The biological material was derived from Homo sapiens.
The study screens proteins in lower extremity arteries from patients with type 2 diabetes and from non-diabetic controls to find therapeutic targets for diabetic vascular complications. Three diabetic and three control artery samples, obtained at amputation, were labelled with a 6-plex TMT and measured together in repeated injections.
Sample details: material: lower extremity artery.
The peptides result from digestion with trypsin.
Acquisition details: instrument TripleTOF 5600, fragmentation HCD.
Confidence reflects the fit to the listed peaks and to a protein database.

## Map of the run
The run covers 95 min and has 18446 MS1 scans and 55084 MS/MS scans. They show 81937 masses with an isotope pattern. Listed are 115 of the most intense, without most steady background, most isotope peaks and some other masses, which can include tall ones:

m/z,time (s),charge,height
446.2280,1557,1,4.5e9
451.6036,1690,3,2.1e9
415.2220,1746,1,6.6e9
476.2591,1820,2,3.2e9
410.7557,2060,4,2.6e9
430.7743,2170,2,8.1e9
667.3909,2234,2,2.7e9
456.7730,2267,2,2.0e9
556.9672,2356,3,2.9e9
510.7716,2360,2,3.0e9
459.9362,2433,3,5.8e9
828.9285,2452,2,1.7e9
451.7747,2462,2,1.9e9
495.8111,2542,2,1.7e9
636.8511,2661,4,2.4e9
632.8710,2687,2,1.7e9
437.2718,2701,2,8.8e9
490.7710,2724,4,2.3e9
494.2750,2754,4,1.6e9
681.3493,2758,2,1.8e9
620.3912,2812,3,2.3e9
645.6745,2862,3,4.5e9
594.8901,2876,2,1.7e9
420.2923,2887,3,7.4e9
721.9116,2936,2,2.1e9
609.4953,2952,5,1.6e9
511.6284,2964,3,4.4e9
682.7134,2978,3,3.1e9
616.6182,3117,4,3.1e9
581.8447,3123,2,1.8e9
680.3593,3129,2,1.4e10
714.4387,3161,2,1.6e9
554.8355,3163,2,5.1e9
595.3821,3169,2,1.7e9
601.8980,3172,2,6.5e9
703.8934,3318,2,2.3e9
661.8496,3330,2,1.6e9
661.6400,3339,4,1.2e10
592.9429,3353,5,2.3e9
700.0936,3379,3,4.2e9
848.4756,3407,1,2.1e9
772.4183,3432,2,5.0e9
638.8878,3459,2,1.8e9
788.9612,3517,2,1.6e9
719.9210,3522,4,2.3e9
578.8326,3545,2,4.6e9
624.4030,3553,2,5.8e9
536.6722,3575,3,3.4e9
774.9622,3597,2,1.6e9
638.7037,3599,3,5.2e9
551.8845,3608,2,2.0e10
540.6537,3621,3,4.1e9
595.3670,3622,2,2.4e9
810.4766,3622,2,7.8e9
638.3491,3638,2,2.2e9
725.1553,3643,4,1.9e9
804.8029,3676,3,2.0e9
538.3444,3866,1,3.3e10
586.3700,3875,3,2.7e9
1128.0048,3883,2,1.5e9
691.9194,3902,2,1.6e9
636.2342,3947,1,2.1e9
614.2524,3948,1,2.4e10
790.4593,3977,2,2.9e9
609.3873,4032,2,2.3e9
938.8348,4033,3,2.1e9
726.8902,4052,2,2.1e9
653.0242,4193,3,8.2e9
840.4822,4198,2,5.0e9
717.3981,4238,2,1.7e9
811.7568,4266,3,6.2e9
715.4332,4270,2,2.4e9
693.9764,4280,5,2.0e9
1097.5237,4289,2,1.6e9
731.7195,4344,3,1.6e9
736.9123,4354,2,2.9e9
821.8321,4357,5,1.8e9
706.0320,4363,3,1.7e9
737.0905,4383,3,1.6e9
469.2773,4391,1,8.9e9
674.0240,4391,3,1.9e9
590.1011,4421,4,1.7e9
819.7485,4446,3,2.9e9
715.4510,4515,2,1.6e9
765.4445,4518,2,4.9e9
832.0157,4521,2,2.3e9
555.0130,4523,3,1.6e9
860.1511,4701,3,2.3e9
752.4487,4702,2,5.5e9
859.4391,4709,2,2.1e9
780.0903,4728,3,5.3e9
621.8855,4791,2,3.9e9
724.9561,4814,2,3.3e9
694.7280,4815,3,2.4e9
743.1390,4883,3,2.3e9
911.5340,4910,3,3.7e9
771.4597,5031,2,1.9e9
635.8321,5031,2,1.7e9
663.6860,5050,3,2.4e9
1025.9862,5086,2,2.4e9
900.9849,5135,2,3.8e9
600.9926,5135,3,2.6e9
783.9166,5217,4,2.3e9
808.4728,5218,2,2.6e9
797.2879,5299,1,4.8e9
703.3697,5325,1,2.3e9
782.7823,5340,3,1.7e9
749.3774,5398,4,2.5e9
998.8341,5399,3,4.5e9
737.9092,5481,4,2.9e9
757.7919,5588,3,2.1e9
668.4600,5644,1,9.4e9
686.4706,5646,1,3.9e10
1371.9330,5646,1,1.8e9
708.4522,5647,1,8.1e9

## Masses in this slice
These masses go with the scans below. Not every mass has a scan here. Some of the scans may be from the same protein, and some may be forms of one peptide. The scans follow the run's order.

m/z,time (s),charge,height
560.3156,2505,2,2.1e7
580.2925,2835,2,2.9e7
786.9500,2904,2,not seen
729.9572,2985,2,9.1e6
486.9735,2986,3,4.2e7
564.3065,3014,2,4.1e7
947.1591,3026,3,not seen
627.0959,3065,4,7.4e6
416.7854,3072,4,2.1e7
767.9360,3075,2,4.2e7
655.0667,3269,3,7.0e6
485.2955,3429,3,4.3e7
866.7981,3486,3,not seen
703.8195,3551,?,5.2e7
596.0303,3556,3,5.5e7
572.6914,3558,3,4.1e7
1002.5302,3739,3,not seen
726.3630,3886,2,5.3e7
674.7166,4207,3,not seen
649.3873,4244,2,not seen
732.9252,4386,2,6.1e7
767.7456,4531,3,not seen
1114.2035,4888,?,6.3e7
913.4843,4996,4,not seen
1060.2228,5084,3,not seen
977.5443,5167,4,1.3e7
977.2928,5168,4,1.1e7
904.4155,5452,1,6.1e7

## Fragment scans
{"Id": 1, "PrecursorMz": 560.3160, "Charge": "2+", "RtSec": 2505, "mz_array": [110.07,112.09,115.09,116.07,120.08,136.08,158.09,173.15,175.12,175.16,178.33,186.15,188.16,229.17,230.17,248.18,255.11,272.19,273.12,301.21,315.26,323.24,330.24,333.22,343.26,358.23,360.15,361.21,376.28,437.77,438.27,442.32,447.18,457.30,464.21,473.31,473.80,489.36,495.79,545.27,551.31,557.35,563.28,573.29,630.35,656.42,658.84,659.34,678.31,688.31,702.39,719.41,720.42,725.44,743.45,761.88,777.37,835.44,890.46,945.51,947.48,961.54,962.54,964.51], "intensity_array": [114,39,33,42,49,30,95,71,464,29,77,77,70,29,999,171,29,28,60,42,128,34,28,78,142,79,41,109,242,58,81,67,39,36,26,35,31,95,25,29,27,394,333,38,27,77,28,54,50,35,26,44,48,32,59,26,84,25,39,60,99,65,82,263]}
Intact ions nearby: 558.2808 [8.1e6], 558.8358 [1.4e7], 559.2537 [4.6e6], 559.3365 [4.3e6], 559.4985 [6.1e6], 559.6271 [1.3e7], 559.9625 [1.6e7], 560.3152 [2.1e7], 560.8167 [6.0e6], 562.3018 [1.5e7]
Candidates, best first:
- (+229.16)-IVDVSSDR (secure)
Source protein: Titin (TTN, Q8WZ42)
Fragment assignments: imm. R-NH3 112.09 | y1-NH3 158.09 | y1 175.12 | whole tag 230.17 | y2-NH3 273.12 | a1 315.26 | b1 343.26 | y3-NH3 360.15 | b2 442.32 | y4-NH3 447.18 | y4 464.21 | y5-H2O 545.27 | precursor-H2O++ 551.31 | b3 557.35 | y5 563.28 | b4 656.42 | y6 678.31 | b5-H2O 725.44 | b5 743.45 | y7 777.37 | b7 945.51

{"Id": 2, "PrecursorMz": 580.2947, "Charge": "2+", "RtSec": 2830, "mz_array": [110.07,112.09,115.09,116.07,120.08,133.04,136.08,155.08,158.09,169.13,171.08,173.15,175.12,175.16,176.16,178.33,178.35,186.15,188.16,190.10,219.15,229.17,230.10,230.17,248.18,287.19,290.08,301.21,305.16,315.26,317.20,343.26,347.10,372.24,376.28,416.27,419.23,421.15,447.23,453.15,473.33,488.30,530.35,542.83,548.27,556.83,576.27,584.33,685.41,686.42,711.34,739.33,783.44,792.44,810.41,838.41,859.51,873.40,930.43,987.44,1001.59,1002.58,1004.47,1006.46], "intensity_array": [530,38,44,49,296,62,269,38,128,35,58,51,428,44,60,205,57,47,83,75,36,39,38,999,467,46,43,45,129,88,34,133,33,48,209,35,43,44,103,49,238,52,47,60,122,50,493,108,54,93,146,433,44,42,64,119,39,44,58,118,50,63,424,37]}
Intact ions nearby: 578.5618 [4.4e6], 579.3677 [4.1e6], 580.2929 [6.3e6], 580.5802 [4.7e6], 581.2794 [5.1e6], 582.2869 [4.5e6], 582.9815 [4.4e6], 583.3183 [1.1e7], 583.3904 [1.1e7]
Candidates, best first:
- (+229.16)-GC(+57.02)EYVFR (secure)
Source protein: Titin (TTN, Q8WZ42)
Fragment assignments: imm. R-NH3 112.09 | imm. F 120.08 | imm. C(cam) 133.04 | imm. Y 136.08 | y1-NH3 158.09 | y1 175.12 | whole tag 230.17 | b1 287.19 | y2-NH3 305.16 | a2 419.23 | b2 447.23 | int. C(+57.02)EY 453.15 | a3 548.27 | b3 576.27 | y4 584.33 | a4 711.34 | b4 739.33 | a5 810.41 | b5 838.41 | y6 873.40

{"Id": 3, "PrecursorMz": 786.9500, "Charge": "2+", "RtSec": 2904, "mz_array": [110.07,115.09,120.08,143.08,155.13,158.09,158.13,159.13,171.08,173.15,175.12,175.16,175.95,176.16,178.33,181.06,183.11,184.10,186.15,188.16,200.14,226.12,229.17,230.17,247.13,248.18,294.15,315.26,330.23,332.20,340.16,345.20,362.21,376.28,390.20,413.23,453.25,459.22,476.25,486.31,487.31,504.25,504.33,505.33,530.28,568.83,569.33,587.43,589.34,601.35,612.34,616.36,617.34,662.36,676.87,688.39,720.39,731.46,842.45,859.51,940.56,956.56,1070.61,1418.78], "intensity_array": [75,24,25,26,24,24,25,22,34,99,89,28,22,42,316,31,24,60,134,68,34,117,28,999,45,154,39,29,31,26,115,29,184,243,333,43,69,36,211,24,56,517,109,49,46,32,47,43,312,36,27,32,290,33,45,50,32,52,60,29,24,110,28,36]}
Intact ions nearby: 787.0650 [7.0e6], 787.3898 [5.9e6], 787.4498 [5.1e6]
Candidates, best first:
- (+229.16)-C(+57.02)NLPQNLQK(+229.16) (secure)
Source protein: Titin (TTN, Q8WZ42)
Fragment assignments: int. PQ 226.12 | whole tag 230.17 | int. PQN 340.16 | a1 362.21 | y1 376.28 | b1 390.20 | int. NLPQ 453.25 | a2 476.25 | y2-NH3 487.31 | b2 504.25 | y2 504.33 | a3 589.34 | b3 617.34 | y4 731.46 | b5 842.45 | y5 859.51 | y6 956.56

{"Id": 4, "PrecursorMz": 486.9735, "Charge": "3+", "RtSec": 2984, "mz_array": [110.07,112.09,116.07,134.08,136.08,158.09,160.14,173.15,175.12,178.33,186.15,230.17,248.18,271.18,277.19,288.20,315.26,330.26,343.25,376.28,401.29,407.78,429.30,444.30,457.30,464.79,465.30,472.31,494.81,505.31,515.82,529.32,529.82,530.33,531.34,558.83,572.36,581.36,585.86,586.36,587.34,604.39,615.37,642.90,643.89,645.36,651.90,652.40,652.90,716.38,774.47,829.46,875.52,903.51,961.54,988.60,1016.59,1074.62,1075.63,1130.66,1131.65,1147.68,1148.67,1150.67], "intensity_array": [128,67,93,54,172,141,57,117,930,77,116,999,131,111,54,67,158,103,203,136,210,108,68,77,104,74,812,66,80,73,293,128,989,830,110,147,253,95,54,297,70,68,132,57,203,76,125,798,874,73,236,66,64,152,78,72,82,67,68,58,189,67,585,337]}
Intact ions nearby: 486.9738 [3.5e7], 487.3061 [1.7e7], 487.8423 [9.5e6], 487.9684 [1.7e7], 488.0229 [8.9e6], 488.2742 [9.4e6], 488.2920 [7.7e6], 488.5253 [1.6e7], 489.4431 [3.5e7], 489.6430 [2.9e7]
Candidates, best first:
- (+229.16)-INK(+229.16)DELIR (secure)
Source protein: Titin (TTN, Q8WZ42)
Fragment assignments: imm. R-NH3 112.09 | y1-NH3 158.09 | y1 175.12 | whole tag 230.17 | y2-NH3 271.18 | y2 288.20 | a1 315.26 | b1 343.25 | y3 401.29 | b3++ 407.78 | a2 429.30 | b2 457.30 | b4++ 465.30 | b5++ 529.82 | y4 530.33 | y7++ 558.83 | b6++ 586.36 | int. NK(+229.16)D 587.34 | b7++ 642.90 | y5 645.36 | int. NK(+229.16)DE 716.38

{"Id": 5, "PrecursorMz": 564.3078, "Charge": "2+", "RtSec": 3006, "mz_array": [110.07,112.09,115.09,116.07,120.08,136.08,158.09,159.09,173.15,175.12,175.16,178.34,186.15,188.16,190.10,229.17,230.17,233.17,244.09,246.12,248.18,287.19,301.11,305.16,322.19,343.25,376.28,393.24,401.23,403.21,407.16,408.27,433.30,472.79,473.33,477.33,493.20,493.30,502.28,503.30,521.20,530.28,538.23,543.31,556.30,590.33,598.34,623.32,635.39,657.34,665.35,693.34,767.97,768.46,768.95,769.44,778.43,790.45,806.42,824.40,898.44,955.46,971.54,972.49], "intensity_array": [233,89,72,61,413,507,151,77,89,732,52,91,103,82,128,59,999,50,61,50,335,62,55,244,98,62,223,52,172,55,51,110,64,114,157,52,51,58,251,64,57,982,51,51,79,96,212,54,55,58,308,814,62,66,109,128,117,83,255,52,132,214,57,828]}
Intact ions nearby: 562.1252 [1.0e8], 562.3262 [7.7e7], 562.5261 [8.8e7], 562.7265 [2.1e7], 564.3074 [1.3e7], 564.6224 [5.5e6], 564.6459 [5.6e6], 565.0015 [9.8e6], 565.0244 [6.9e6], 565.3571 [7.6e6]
Candidates, best first:
- (+229.16)-GNEYIFR (secure)
Source protein: Titin (TTN, Q8WZ42)
Fragment assignments: imm. R-NH3 112.09 | imm. F 120.08 | imm. Y 136.08 | y1-NH3 158.09 | y1 175.12 | whole tag 230.17 | int. NE 244.09 | b1 287.19 | y2-NH3 305.16 | y2 322.19 | b2 401.23 | int. NEY 407.16 | a3 502.28 | b3 530.28 | y4 598.34 | a4 665.35 | b4 693.34 | a5 778.43 | b5 806.42 | y6-NH3 824.40

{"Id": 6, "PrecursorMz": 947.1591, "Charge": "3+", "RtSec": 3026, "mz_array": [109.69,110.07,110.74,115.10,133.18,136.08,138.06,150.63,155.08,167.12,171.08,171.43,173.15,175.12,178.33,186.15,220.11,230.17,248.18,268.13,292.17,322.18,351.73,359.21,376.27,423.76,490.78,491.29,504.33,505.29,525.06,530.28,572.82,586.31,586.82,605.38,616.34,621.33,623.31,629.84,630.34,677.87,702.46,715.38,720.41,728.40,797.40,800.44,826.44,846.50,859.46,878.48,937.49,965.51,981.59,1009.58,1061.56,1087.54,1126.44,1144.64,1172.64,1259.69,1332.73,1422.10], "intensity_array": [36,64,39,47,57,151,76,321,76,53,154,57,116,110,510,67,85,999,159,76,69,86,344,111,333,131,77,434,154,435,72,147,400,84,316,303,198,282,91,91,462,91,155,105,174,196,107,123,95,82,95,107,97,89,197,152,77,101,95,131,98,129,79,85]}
Candidates, best first:
- (+229.16)-K(+229.16)DSGYYSLTAENSSGTDTQK(+229.16) (secure)
Source protein: Titin (TTN, Q8WZ42)
Fragment assignments: imm. Y 136.08 | whole tag 230.17 | b2++ 351.73 | y1 376.27 | b4++ 423.76 | y2 504.33 | b5++ 505.29 | b6++ 586.82 | y3 605.38 | b7-H2O++ 621.33 | b7++ 630.34 | b8-H2O++ 677.87 | b2 702.46 | y4 720.41 | b9-H2O++ 728.40 | b4 846.50 | y6 878.48 | y7 965.51 | b5 1009.58 | a6 1144.64 | b6 1172.64 | b7 1259.69

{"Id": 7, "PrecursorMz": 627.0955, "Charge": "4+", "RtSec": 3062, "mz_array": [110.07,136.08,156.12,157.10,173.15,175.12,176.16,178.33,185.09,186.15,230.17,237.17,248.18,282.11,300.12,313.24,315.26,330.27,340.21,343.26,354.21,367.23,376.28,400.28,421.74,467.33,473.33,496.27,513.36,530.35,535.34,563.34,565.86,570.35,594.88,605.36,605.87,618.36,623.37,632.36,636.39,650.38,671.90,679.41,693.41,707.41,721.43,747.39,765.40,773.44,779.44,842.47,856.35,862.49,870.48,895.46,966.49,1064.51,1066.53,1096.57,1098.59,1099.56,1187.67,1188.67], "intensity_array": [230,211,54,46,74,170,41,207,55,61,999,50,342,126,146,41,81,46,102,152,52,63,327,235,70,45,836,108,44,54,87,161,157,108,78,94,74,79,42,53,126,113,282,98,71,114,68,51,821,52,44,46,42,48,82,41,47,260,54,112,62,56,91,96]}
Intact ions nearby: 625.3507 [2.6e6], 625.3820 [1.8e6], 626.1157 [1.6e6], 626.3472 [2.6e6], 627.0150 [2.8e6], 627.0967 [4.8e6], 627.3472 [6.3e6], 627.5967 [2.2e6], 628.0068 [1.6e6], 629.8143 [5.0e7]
Candidates, best first:
- (+229.16)-IGYSDPSDVPDK(+229.16)HYPK(+229.16) (secure)
Source protein: Titin (TTN, Q8WZ42)
Fragment assignments: imm. H 110.07 | imm. Y 136.08 | int. PS-CO 157.10 | int. PS 185.09 | whole tag 230.17 | y2++ 237.17 | int. SDP-H2O 282.11 | int. SDP 300.12 | a1 315.26 | b1 343.26 | y1 376.28 | b2 400.28 | y2 473.33 | a3 535.34 | b3 563.34 | y5++ 565.86 | int. PDK(+229.16) 570.35 | y6++ 623.37 | b4-H2O 632.36 | y3 636.39 | b4 650.38 | y7++ 671.90 | int. PDK(+229.16)H 707.41 | y8++ 721.43 | b5-H2O 747.39 | b5 765.40 | y4 773.44 | b8 1064.51

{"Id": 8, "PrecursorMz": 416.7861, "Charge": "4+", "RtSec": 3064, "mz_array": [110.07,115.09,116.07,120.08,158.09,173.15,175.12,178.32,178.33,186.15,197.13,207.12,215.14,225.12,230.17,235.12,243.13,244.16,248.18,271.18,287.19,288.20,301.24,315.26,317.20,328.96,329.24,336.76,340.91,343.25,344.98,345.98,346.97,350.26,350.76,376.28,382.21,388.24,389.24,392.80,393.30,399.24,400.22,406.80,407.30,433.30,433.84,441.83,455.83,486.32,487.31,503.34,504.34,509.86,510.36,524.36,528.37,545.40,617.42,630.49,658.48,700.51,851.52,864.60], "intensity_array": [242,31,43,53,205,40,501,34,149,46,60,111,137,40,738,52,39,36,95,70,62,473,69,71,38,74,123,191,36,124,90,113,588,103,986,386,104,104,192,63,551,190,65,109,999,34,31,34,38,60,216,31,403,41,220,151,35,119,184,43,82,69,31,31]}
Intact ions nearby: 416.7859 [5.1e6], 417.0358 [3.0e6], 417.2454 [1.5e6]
Candidates, best first:
- (+229.16)-LK(+229.16)IPHLQK(+229.16) (secure)
Source protein: Titin (TTN, Q8WZ42)
Fragment assignments: imm. H 110.07 | whole tag 230.17 | y2-NH3++ 244.16 | a1 315.26 | b1 343.25 | b2++ 350.76 | y1 376.28 | b3++ 407.30 | b4++ 455.83 | y2-H2O 486.32 | y2-NH3 487.31 | y2 504.34 | b5++ 524.36 | y3 617.42 | b2 700.51

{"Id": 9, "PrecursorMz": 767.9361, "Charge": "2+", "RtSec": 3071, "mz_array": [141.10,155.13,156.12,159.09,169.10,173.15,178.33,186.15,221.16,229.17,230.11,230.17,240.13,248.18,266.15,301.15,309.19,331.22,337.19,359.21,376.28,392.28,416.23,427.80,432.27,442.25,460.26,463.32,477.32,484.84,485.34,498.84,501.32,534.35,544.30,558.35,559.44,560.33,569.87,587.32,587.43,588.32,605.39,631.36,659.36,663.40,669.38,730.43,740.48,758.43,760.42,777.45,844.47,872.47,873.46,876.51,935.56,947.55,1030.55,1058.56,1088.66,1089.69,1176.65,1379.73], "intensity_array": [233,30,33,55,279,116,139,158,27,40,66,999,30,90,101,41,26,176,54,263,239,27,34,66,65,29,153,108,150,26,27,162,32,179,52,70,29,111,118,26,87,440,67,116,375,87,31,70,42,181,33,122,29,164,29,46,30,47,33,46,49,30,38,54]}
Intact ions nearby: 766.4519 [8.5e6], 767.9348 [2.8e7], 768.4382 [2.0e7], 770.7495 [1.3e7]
Candidates, best first:
- (+229.16)-ETQAVNWTK(+229.16) (secure)
Source protein: Titin (TTN, Q8WZ42)
Fragment assignments: imm. W 159.09 | int. TQ 230.11 | whole tag 230.17 | int. TQA 301.15 | a1 331.22 | b1 359.21 | y1 376.28 | a2 432.27 | b2-H2O 442.25 | b2 460.26 | y2 477.32 | a3 560.33 | b3 588.32 | a4 631.36 | b4 659.36 | y3 663.40 | a5 730.43 | b5 758.43 | y4-NH3 760.42 | y4 777.45 | b6 872.47 | y5 876.51 | y6 947.55 | a7 1030.55 | b7 1058.56 | y8 1176.65

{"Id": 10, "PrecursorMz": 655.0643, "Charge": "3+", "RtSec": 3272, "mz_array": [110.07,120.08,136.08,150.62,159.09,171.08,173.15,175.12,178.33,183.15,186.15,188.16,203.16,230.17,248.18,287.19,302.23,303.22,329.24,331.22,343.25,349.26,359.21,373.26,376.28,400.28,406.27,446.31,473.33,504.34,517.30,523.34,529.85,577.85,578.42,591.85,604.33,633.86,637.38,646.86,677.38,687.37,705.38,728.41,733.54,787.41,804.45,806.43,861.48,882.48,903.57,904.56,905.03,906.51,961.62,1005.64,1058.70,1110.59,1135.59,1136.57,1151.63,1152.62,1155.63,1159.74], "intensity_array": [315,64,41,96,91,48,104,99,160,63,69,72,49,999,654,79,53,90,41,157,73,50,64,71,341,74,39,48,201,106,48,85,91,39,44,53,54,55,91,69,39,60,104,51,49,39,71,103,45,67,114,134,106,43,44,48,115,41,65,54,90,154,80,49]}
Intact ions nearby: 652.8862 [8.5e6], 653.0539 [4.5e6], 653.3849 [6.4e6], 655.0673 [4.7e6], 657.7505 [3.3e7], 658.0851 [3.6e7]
Candidates, best first:
- (+229.16)-TWSTVTPEVK(+229.16)K(+229.16) (secure)
Source protein: Titin (TTN, Q8WZ42)
Fragment assignments: imm. W 159.09 | whole tag 230.17 | a1 303.22 | b1 331.22 | y1 376.28 | b2 517.30 | y5++ 529.85 | b3 604.33 | a4 677.38 | b4-H2O 687.37 | b4 705.38 | y2 733.54 | b5 804.45 | y5 1058.70 | y6 1159.74

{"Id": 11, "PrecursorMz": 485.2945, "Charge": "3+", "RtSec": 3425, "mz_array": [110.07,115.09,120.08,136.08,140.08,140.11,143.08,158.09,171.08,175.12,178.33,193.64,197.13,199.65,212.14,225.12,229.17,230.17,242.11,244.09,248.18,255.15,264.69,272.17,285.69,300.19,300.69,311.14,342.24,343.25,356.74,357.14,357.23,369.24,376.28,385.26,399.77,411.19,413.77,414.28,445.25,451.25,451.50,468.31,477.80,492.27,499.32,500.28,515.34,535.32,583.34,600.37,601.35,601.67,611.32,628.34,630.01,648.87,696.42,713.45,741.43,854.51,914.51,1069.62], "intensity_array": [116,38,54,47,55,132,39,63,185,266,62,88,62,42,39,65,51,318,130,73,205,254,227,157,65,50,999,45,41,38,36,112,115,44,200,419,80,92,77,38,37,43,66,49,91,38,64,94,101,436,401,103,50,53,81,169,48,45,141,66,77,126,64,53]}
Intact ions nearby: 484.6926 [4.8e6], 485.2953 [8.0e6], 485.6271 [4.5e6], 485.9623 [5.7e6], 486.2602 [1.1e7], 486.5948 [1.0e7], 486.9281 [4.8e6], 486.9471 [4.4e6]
Candidates, best first:
- (+229.16)-RVDLIQDLPR (secure)
Source protein: Titin (TTN, Q8WZ42)
Fragment assignments: y1-NH3 158.09 | y1 175.12 | b1++ 193.64 | whole tag 230.17 | int. QD 244.09 | y2-NH3 255.15 | y2 272.17 | b3++ 300.69 | b4++ 357.23 | y3 385.26 | b5++ 413.77 | b2-NH3 468.31 | b6++ 477.80 | y4 500.28 | b7++ 535.32 | b3-NH3 583.34 | b3 600.37 | y5-NH3 611.32 | y5 628.34 | b4-NH3 696.42 | b4 713.45 | y6 741.43 | y7 854.51 | b7 1069.62

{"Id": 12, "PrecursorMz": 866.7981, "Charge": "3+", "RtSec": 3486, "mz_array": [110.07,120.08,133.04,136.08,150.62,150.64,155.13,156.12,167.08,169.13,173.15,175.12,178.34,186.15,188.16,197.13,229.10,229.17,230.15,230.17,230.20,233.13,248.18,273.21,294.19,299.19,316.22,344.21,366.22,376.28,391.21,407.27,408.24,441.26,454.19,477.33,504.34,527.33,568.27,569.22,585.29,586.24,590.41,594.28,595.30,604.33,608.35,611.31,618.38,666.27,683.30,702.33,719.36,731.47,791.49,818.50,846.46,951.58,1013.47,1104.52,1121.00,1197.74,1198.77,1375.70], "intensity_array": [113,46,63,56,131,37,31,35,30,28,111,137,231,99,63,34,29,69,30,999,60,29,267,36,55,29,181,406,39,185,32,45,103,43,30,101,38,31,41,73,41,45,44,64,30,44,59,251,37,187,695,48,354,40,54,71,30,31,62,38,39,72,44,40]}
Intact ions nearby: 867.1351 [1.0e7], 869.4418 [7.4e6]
Candidates, best first:
- (+229.16)-NPYDPPGRC(+57.02)DPPVISNITK(+229.16) (secure)
Source protein: Titin (TTN, Q8WZ42)
Fragment assignments: imm. C(cam) 133.04 | imm. Y 136.08 | whole tag 230.17 | int. PPV 294.19 | a1 316.22 | b1 344.21 | y1 376.28 | int. PPVI 407.27 | int. PPGR 408.24 | b2 441.26 | y2 477.33 | int. PPGRC(+57.02) 568.27 | int. PGRC(+57.02)D 586.24 | y3 590.41 | b3 604.33 | int. PPVISN 608.35 | int. PPGRC(+57.02)D 683.30 | b4-NH3 702.33 | b4 719.36 | y5 791.49 | y9 1197.74

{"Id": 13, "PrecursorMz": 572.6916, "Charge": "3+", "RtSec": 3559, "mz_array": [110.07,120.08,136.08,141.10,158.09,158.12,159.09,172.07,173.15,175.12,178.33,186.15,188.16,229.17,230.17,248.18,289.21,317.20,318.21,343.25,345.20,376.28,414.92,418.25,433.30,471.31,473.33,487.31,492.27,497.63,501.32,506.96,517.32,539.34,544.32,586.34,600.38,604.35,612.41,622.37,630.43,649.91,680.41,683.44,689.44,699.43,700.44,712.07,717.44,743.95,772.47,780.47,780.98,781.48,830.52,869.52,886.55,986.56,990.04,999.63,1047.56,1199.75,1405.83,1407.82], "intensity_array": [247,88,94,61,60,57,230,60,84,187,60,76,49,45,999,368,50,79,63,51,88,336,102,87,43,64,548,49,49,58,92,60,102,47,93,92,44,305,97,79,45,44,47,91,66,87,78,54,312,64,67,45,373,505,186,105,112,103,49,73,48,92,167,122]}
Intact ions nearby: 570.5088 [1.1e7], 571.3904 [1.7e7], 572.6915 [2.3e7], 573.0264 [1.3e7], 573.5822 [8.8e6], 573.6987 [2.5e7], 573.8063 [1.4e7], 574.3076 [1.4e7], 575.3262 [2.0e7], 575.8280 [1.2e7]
Candidates, best first:
- (+229.16)-STVSLIWARPK(+229.16) (secure)
Source protein: Titin (TTN, Q8WZ42)
Fragment assignments: imm. W 159.09 | whole tag 230.17 | a1 289.21 | b1 317.20 | y1 376.28 | b2 418.25 | y2 473.33 | b3 517.32 | b4-H2O 586.34 | y8++ 600.38 | b4 604.35 | y3-NH3 612.41 | b9++ 622.37 | y9++ 649.91 | y4-NH3 683.44 | a5 689.44 | b5-H2O 699.43 | b5 717.44 | b6 830.52 | y5-NH3 869.52 | y5 886.55 | y6 999.63 | y8 1199.75

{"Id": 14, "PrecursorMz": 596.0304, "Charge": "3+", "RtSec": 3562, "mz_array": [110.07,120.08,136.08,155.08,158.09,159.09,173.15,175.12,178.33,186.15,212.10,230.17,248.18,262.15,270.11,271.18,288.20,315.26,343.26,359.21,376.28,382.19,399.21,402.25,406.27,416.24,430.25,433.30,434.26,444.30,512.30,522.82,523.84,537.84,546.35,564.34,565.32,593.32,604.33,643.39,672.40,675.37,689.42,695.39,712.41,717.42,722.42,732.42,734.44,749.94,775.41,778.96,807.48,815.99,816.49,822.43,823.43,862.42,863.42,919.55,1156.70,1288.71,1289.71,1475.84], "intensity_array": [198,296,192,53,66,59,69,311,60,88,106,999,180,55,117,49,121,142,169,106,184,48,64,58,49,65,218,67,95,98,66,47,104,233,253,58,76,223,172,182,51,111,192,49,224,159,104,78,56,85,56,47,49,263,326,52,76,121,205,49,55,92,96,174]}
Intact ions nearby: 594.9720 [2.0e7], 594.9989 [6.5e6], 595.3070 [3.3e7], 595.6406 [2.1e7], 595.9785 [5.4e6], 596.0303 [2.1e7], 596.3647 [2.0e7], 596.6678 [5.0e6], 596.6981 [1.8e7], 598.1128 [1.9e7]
Candidates, best first:
- (+229.16)-ITWSK(+229.16)PNVNLR (secure)
Source protein: Titin (TTN, Q8WZ42)
Fragment assignments: y1-NH3 158.09 | imm. W 159.09 | y1 175.12 | whole tag 230.17 | y2-NH3 271.18 | y2 288.20 | a1 315.26 | b1 343.26 | b2 444.30 | b5++ 537.84 | b7++ 643.39 | a4 689.42 | y6-NH3 695.39 | y6 712.41 | b4 717.42 | y10++ 722.42 | b9++ 749.94 | y8 1156.70

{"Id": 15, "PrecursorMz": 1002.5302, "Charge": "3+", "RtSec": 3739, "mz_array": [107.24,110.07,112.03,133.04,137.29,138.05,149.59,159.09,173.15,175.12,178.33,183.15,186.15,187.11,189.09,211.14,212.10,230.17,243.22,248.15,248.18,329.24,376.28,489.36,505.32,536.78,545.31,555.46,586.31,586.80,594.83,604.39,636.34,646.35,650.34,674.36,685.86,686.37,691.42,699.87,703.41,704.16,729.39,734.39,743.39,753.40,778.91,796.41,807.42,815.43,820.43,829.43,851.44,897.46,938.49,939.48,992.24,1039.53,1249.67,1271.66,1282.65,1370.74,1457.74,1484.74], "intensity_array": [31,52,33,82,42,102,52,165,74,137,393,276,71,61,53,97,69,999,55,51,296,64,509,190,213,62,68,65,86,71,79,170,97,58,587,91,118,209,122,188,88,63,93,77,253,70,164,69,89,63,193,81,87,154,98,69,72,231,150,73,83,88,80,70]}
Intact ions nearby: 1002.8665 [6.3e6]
Candidates, best first:
- (+229.16)-ETSRPNWAQVSATVPITSC(+57.02)SVEK(+229.16) (secure)
Source protein: Titin (TTN, Q8WZ42)
Fragment assignments: imm. C(cam) 133.04 | imm. W 159.09 | int. PI-CO 183.15 | int. VS 187.11 | int. TS 189.09 | int. PI 211.14 | int. PN 212.10 | whole tag 230.17 | y1 376.28 | y2 505.32 | b8++ 586.31 | y3 604.39 | b9++ 650.34 | b4-NH3 686.37 | y4 691.42 | b10++ 699.87 | b11-H2O++ 734.39 | b11++ 743.39 | b12++ 778.91 | b13-H2O++ 820.43 | b13++ 829.43 | y5 851.44 | b6-NH3 897.46 | y6 938.49 | y7 1039.53 | y9 1249.67 | b9-NH3 1282.65

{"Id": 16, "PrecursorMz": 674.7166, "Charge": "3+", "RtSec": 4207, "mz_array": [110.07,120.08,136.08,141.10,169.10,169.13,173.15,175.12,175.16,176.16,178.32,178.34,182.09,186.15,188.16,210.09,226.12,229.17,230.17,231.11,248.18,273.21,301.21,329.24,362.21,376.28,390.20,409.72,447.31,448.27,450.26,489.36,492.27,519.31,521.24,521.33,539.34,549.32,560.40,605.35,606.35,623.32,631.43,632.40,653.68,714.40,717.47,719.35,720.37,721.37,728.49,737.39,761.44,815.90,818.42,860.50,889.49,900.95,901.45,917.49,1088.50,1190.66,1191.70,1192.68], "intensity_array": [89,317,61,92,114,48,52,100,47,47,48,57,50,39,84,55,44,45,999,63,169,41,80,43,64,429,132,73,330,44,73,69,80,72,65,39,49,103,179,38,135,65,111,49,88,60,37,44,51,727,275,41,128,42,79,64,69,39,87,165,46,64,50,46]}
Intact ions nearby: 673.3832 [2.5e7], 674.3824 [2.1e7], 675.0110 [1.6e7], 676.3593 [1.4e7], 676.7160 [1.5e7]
Candidates, best first:
- (+229.16)-YGVGDPVFTEPAIAK(+229.16) (secure)
Source protein: Titin (TTN, Q8WZ42)
Fragment assignments: imm. F 120.08 | imm. Y 136.08 | int. PA-CO 141.10 | int. PA 169.10 | whole tag 230.17 | y1 376.28 | y2 447.31 | b2 450.26 | a3 521.33 | b3 549.32 | y3 560.40 | b4 606.35 | y4 631.43 | b5 721.37 | y5 728.49 | b6 818.42 | b7 917.49

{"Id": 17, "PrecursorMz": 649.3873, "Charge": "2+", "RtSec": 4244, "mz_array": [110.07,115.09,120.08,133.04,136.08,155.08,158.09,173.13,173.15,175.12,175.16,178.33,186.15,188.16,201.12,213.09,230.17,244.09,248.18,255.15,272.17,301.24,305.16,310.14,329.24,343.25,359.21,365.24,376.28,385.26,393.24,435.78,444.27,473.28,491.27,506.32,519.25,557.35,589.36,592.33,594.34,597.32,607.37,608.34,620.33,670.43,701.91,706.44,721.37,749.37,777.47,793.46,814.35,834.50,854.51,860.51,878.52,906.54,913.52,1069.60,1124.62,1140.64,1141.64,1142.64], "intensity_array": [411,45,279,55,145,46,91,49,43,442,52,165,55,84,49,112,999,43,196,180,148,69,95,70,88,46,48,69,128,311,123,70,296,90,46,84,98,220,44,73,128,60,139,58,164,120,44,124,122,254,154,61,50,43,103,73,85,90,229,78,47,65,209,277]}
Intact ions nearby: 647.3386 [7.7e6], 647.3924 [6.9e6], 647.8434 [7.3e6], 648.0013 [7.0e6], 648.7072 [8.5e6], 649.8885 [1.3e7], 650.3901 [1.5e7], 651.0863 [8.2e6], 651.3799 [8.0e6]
Compared with scan 11, this peptide measures about 156.10 Da lighter. Shared peaks include scan 11's y1, y2, y3 and y7. Shifted by that mass: scan 11's b3 to 444.27 (b2 here), b4 to 557.35 (b3 here), b7 to 913.52 (b6 here).
Candidates, best first:
- (+229.16)-VDLIQDLPR (secure)
Source protein: Titin (TTN, Q8WZ42)
Fragment assignments: y1-NH3 158.09 | y1 175.12 | whole tag 230.17 | y2-NH3 255.15 | y2 272.17 | a1 301.24 | b1 329.24 | y3 385.26 | b2 444.27 | b3 557.35 | b4 670.43 | y7 854.51 | b6 913.52

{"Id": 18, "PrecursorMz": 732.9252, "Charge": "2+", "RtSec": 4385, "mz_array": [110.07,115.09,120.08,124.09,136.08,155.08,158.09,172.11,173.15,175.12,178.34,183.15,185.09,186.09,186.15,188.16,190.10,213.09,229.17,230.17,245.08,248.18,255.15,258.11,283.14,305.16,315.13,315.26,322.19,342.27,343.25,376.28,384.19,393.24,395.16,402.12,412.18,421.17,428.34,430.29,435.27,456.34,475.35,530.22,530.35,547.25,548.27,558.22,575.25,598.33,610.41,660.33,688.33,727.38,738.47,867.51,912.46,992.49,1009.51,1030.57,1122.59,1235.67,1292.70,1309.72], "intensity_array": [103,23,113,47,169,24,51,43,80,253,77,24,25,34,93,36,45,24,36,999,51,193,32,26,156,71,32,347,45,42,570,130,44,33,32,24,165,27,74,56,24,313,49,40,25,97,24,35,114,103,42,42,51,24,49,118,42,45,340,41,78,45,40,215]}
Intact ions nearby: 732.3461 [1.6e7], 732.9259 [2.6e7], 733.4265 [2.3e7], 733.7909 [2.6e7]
Candidates, best first:
- (+229.16)-LIPGQEYIFR (secure)
Source protein: Titin (TTN, Q8WZ42)
Fragment assignments: imm. F 120.08 | imm. Y 136.08 | int. PG 155.08 | y1-NH3 158.09 | y1 175.12 | int. GQ 186.09 | whole tag 230.17 | int. QE 258.11 | int. PGQ 283.14 | y2-NH3 305.16 | int. GQE 315.13 | a1 315.26 | y2 322.19 | b1 343.25 | int. PGQE 412.18 | int. QEY 421.17 | a2 428.34 | y3 435.27 | b2 456.34 | int. PGQEY 575.25 | y4 598.33 | b4 610.41 | int. PGQEYI 688.33 | y5 727.38 | b5 738.47 | b6 867.51 | y7 912.46 | y8-NH3 992.49 | y8 1009.51 | b7 1030.57 | y9 1122.59

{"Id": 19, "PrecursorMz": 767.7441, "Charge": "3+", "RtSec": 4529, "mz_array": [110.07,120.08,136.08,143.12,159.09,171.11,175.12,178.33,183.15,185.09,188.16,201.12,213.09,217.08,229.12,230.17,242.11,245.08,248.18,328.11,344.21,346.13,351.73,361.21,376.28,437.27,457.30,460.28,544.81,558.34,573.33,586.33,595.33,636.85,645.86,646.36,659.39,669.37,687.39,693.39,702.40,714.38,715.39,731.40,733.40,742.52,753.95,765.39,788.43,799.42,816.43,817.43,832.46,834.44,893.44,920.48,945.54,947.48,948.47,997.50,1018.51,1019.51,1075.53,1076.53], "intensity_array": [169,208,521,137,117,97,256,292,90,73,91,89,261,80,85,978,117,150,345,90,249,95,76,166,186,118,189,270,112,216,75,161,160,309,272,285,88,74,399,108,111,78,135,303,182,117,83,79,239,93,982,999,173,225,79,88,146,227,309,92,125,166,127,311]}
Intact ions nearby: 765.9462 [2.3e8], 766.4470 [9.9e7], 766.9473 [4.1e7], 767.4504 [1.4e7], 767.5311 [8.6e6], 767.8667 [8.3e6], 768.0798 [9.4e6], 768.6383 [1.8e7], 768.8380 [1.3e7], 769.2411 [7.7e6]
Candidates, best first:
- (+229.16)-MVWSTYSATVLTPGTTVTR at M+1 (secure)
Source protein: Titin (TTN, Q8WZ42)
Fragment assignments: imm. Y 136.08 | imm. W 159.09 | y1 175.12 | whole tag 230.17 | b1 361.21 | b2 460.28 | y11++ 573.33 | b3 646.36 | y7-NH3 714.38 | b4-H2O 715.39 | y7 731.40 | b4 733.40 | b5-H2O 816.43 | b5-H2O M+1 817.43 | y8 832.46 | b5 834.44 | y9 945.54 | b6 997.50

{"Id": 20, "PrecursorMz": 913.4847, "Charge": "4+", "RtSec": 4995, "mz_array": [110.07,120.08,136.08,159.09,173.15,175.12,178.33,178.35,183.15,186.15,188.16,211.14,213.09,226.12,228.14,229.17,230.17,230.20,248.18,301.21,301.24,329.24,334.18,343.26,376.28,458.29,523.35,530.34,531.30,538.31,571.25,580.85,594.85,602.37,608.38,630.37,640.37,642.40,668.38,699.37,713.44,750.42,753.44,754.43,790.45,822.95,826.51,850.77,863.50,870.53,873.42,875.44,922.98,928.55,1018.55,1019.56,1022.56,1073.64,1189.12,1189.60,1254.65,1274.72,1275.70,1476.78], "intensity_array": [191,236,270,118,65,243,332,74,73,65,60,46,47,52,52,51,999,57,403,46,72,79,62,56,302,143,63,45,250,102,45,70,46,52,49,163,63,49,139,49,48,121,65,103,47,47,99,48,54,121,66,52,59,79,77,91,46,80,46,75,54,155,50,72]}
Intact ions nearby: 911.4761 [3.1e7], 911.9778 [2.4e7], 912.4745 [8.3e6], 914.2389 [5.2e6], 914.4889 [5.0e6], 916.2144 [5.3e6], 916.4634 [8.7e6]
Candidates, best first:
- (+229.16)-VNK(+229.16)DC(+57.02)IFVAWDRPDSDGGSPIIGYLIER (secure)
Source protein: Titin (TTN, Q8WZ42)
Fragment assignments: imm. F 120.08 | imm. Y 136.08 | imm. W 159.09 | y1 175.12 | whole tag 230.17 | a1 301.24 | b1 329.24 | int. IGY 334.18 | b4++ 458.29 | y4 530.34 | b5++ 538.31 | y10++ 580.85 | b6++ 594.85 | b7++ 668.38 | y6 750.42 | b9++ 753.44 | y7 863.50 | y17++ 922.98 | y9 1073.64 | b16++ 1189.12 | y12 1274.72 | y14 1476.78

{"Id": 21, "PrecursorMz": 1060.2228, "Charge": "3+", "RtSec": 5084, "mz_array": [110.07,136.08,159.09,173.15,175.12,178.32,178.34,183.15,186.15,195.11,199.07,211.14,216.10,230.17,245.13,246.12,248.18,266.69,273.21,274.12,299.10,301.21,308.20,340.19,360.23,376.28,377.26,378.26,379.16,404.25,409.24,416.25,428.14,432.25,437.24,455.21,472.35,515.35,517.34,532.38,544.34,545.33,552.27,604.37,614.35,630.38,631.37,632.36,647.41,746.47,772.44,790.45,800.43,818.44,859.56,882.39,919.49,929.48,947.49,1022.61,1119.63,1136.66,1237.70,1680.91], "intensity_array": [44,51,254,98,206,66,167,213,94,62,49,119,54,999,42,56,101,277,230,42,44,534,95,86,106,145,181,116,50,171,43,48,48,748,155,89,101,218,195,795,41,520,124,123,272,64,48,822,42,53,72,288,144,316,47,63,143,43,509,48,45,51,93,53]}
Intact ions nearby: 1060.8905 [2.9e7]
Candidates, best first:
- (+229.16)-AMLSWEPPLEDGGSEITNYIVDK(+229.16)R (secure)
Source protein: Titin (TTN, Q8WZ42)
Fragment assignments: imm. Y 136.08 | imm. W 159.09 | y1 175.12 | int. PL-CO 183.15 | int. PP 195.11 | int. PL 211.14 | int. TN 216.10 | whole tag 230.17 | int. ML 245.13 | int. SW-CO 246.12 | y2++ 266.69 | a1 273.21 | int. SW 274.12 | b1 301.21 | int. PPL 308.20 | int. PLE 340.19 | int. TNY 379.16 | a2 404.25 | b2 432.25 | int. EPPL 437.24 | int. PLED 455.21 | y2-NH3 515.35 | a3 517.34 | y2 532.38 | b3 545.33 | int. PPLED 552.27 | a4 604.37 | b4-H2O 614.35 | y3-NH3 630.38 | b4 632.36 | y3 647.41 | y4 746.47 | a5 790.45 | b5-H2O 800.43 | b5 818.44 | y5 859.56 | a6 919.49 | b6-H2O 929.48 | b6 947.49 | y6 1022.61 | y7-NH3 1119.63 | y7 1136.66 | y8 1237.70 | y13 1680.91

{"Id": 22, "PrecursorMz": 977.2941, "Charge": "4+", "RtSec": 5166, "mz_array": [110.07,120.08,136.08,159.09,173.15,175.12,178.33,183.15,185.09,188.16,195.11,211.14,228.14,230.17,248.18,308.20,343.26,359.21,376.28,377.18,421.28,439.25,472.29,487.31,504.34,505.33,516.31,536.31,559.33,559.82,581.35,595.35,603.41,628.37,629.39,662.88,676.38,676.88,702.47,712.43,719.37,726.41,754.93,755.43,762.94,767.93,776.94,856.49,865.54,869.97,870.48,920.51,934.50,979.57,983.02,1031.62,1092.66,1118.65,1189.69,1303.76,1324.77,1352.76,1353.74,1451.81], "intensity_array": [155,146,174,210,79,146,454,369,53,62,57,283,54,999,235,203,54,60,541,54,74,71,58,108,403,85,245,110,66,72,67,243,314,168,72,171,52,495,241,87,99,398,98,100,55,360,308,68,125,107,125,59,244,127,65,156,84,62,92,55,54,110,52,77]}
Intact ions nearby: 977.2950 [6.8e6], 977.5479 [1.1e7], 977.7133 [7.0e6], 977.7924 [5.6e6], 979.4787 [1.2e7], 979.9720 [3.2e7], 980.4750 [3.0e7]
Candidates, best first:
- (+229.16)-EISK(+229.16)DSAYVTWEPPIIDGGSPIINYVVQK(+229.16) (secure)
Source protein: Titin (TTN, Q8WZ42)
Fragment assignments: imm. Y 136.08 | imm. W 159.09 | int. PI-CO 183.15 | int. SP 185.09 | int. PP 195.11 | int. PI 211.14 | int. IN 228.14 | whole tag 230.17 | int. PPI 308.20 | b1 359.21 | y1 376.28 | int. NYV 377.18 | int. PPII 421.28 | int. PIID 439.25 | y2-NH3 487.31 | y2 504.34 | b5++ 516.31 | int. PPIID 536.31 | b3 559.33 | b7++ 595.35 | y3 603.41 | b8++ 676.88 | y4 702.47 | b9++ 726.41 | b10-H2O++ 767.93 | b10++ 776.94 | y5 865.54 | b11++ 869.97 | b11++ M+1 870.48 | b12++ 934.50 | y6 979.57 | b5 1031.62 | y7 1092.66 | b6 1118.65 | b7 1189.69 | b8 1352.76 | b9 1451.81

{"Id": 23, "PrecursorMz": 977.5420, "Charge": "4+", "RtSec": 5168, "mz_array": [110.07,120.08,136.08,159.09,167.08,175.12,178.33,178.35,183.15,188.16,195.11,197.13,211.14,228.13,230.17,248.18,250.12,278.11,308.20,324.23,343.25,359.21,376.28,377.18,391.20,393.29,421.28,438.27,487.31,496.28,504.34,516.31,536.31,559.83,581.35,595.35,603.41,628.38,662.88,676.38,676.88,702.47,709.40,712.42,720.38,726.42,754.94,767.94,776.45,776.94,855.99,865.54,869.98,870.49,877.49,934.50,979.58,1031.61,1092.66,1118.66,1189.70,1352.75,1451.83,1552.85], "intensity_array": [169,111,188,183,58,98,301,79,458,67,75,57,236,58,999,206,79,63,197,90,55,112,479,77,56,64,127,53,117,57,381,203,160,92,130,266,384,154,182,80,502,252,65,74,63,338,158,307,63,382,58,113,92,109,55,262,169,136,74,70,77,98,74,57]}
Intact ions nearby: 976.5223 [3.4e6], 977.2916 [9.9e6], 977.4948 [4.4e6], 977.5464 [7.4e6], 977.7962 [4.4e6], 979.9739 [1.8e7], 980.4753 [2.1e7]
Candidates, best first:
- (+229.16)-EISK(+229.16)DSAYVTWEPPIIDGGSPIINYVVQK(+229.16) at M+1 (secure)
Source protein: Titin (TTN, Q8WZ42)
Fragment assignments: imm. Y 136.08 | imm. W 159.09 | int. PI-CO 183.15 | int. PP 195.11 | int. PI 211.14 | int. IN 228.13 | whole tag 230.17 | int. NY-CO 250.12 | int. NY 278.11 | int. PPI 308.20 | int. PII 324.23 | b1 359.21 | y1 376.28 | int. NYV 377.18 | int. INY 391.20 | int. PPII 421.28 | int. PIIN 438.27 | y2-NH3 487.31 | int. PIIDG 496.28 | y2 504.34 | b5++ 516.31 | int. PPIID 536.31 | b6++ 559.83 | b7++ 595.35 | y3 603.41 | b8++ 676.88 | y4 702.47 | b9++ 726.42 | b10-H2O++ 767.94 | b10++ 776.94 | y5 865.54 | b11++ 869.98 | b12++ 934.50 | y6 979.58 | b5 1031.61 | y7 1092.66 | b6 1118.66 | b7 1189.70 | b8 1352.75 | b9 1451.83 | b10 1552.85

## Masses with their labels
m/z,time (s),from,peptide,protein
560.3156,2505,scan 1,(+229.16)-IVDVSSDR,TTN
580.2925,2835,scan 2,(+229.16)-GC(+57.02)EYVFR,TTN
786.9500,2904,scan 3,(+229.16)-C(+57.02)NLPQNLQK(+229.16),TTN
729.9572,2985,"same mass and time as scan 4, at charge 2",(+229.16)-INK(+229.16)DELIR,TTN
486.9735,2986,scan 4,(+229.16)-INK(+229.16)DELIR,TTN
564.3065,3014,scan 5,(+229.16)-GNEYIFR,TTN
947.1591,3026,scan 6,(+229.16)-K(+229.16)DSGYYSLTAENSSGTDTQK(+229.16),TTN
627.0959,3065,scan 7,(+229.16)-IGYSDPSDVPDK(+229.16)HYPK(+229.16),TTN
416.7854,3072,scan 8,(+229.16)-LK(+229.16)IPHLQK(+229.16),TTN
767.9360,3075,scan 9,(+229.16)-ETQAVNWTK(+229.16),TTN
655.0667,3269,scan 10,(+229.16)-TWSTVTPEVK(+229.16)K(+229.16),TTN
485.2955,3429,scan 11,(+229.16)-RVDLIQDLPR,TTN
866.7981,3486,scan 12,(+229.16)-NPYDPPGRC(+57.02)DPPVISNITK(+229.16),TTN
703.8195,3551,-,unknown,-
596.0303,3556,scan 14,(+229.16)-ITWSK(+229.16)PNVNLR,TTN
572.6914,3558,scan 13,(+229.16)-STVSLIWARPK(+229.16),TTN
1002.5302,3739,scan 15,(+229.16)-ETSRPNWAQVSATVPITSC(+57.02)SVEK(+229.16),TTN
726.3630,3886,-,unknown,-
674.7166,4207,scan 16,(+229.16)-YGVGDPVFTEPAIAK(+229.16),TTN
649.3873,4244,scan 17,(+229.16)-VDLIQDLPR,TTN
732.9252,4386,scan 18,(+229.16)-LIPGQEYIFR,TTN
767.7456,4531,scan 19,(+229.16)-MVWSTYSATVLTPGTTVTR at M+1,TTN
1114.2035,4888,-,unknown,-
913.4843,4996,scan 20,(+229.16)-VNK(+229.16)DC(+57.02)IFVAWDRPDSDGGSPIIGYLIER,TTN
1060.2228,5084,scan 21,(+229.16)-AMLSWEPPLEDGGSEITNYIVDK(+229.16)R,TTN
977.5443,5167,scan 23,(+229.16)-EISK(+229.16)DSAYVTWEPPIIDGGSPIINYVVQK(+229.16) at M+1,TTN
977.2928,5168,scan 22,(+229.16)-EISK(+229.16)DSAYVTWEPPIIDGGSPIINYVVQK(+229.16),TTN
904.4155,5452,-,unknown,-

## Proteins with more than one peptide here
- Scans 1, 2, 3, 4, 5, 6, 7, 8, 9, 10, 11, 12, 13, 14, 15, 16, 17, 18, 19, 20, 21, 22 and 23: 22 peptides of Titin (TTN, Q8WZ42). These scans cover residues 18590-18604, 18780-18787, 18881-18890, 19232-19239, 19268-19286, 19290-19296, 19671-19681, 19891-19910, 19983-19992, 20030-20057, 20131-20141, 20332-20378, 20395-20428, 20455-20463, 20565-20573, 20597-20612, 20652-20662 and 20724-20752 of its 34350 residues.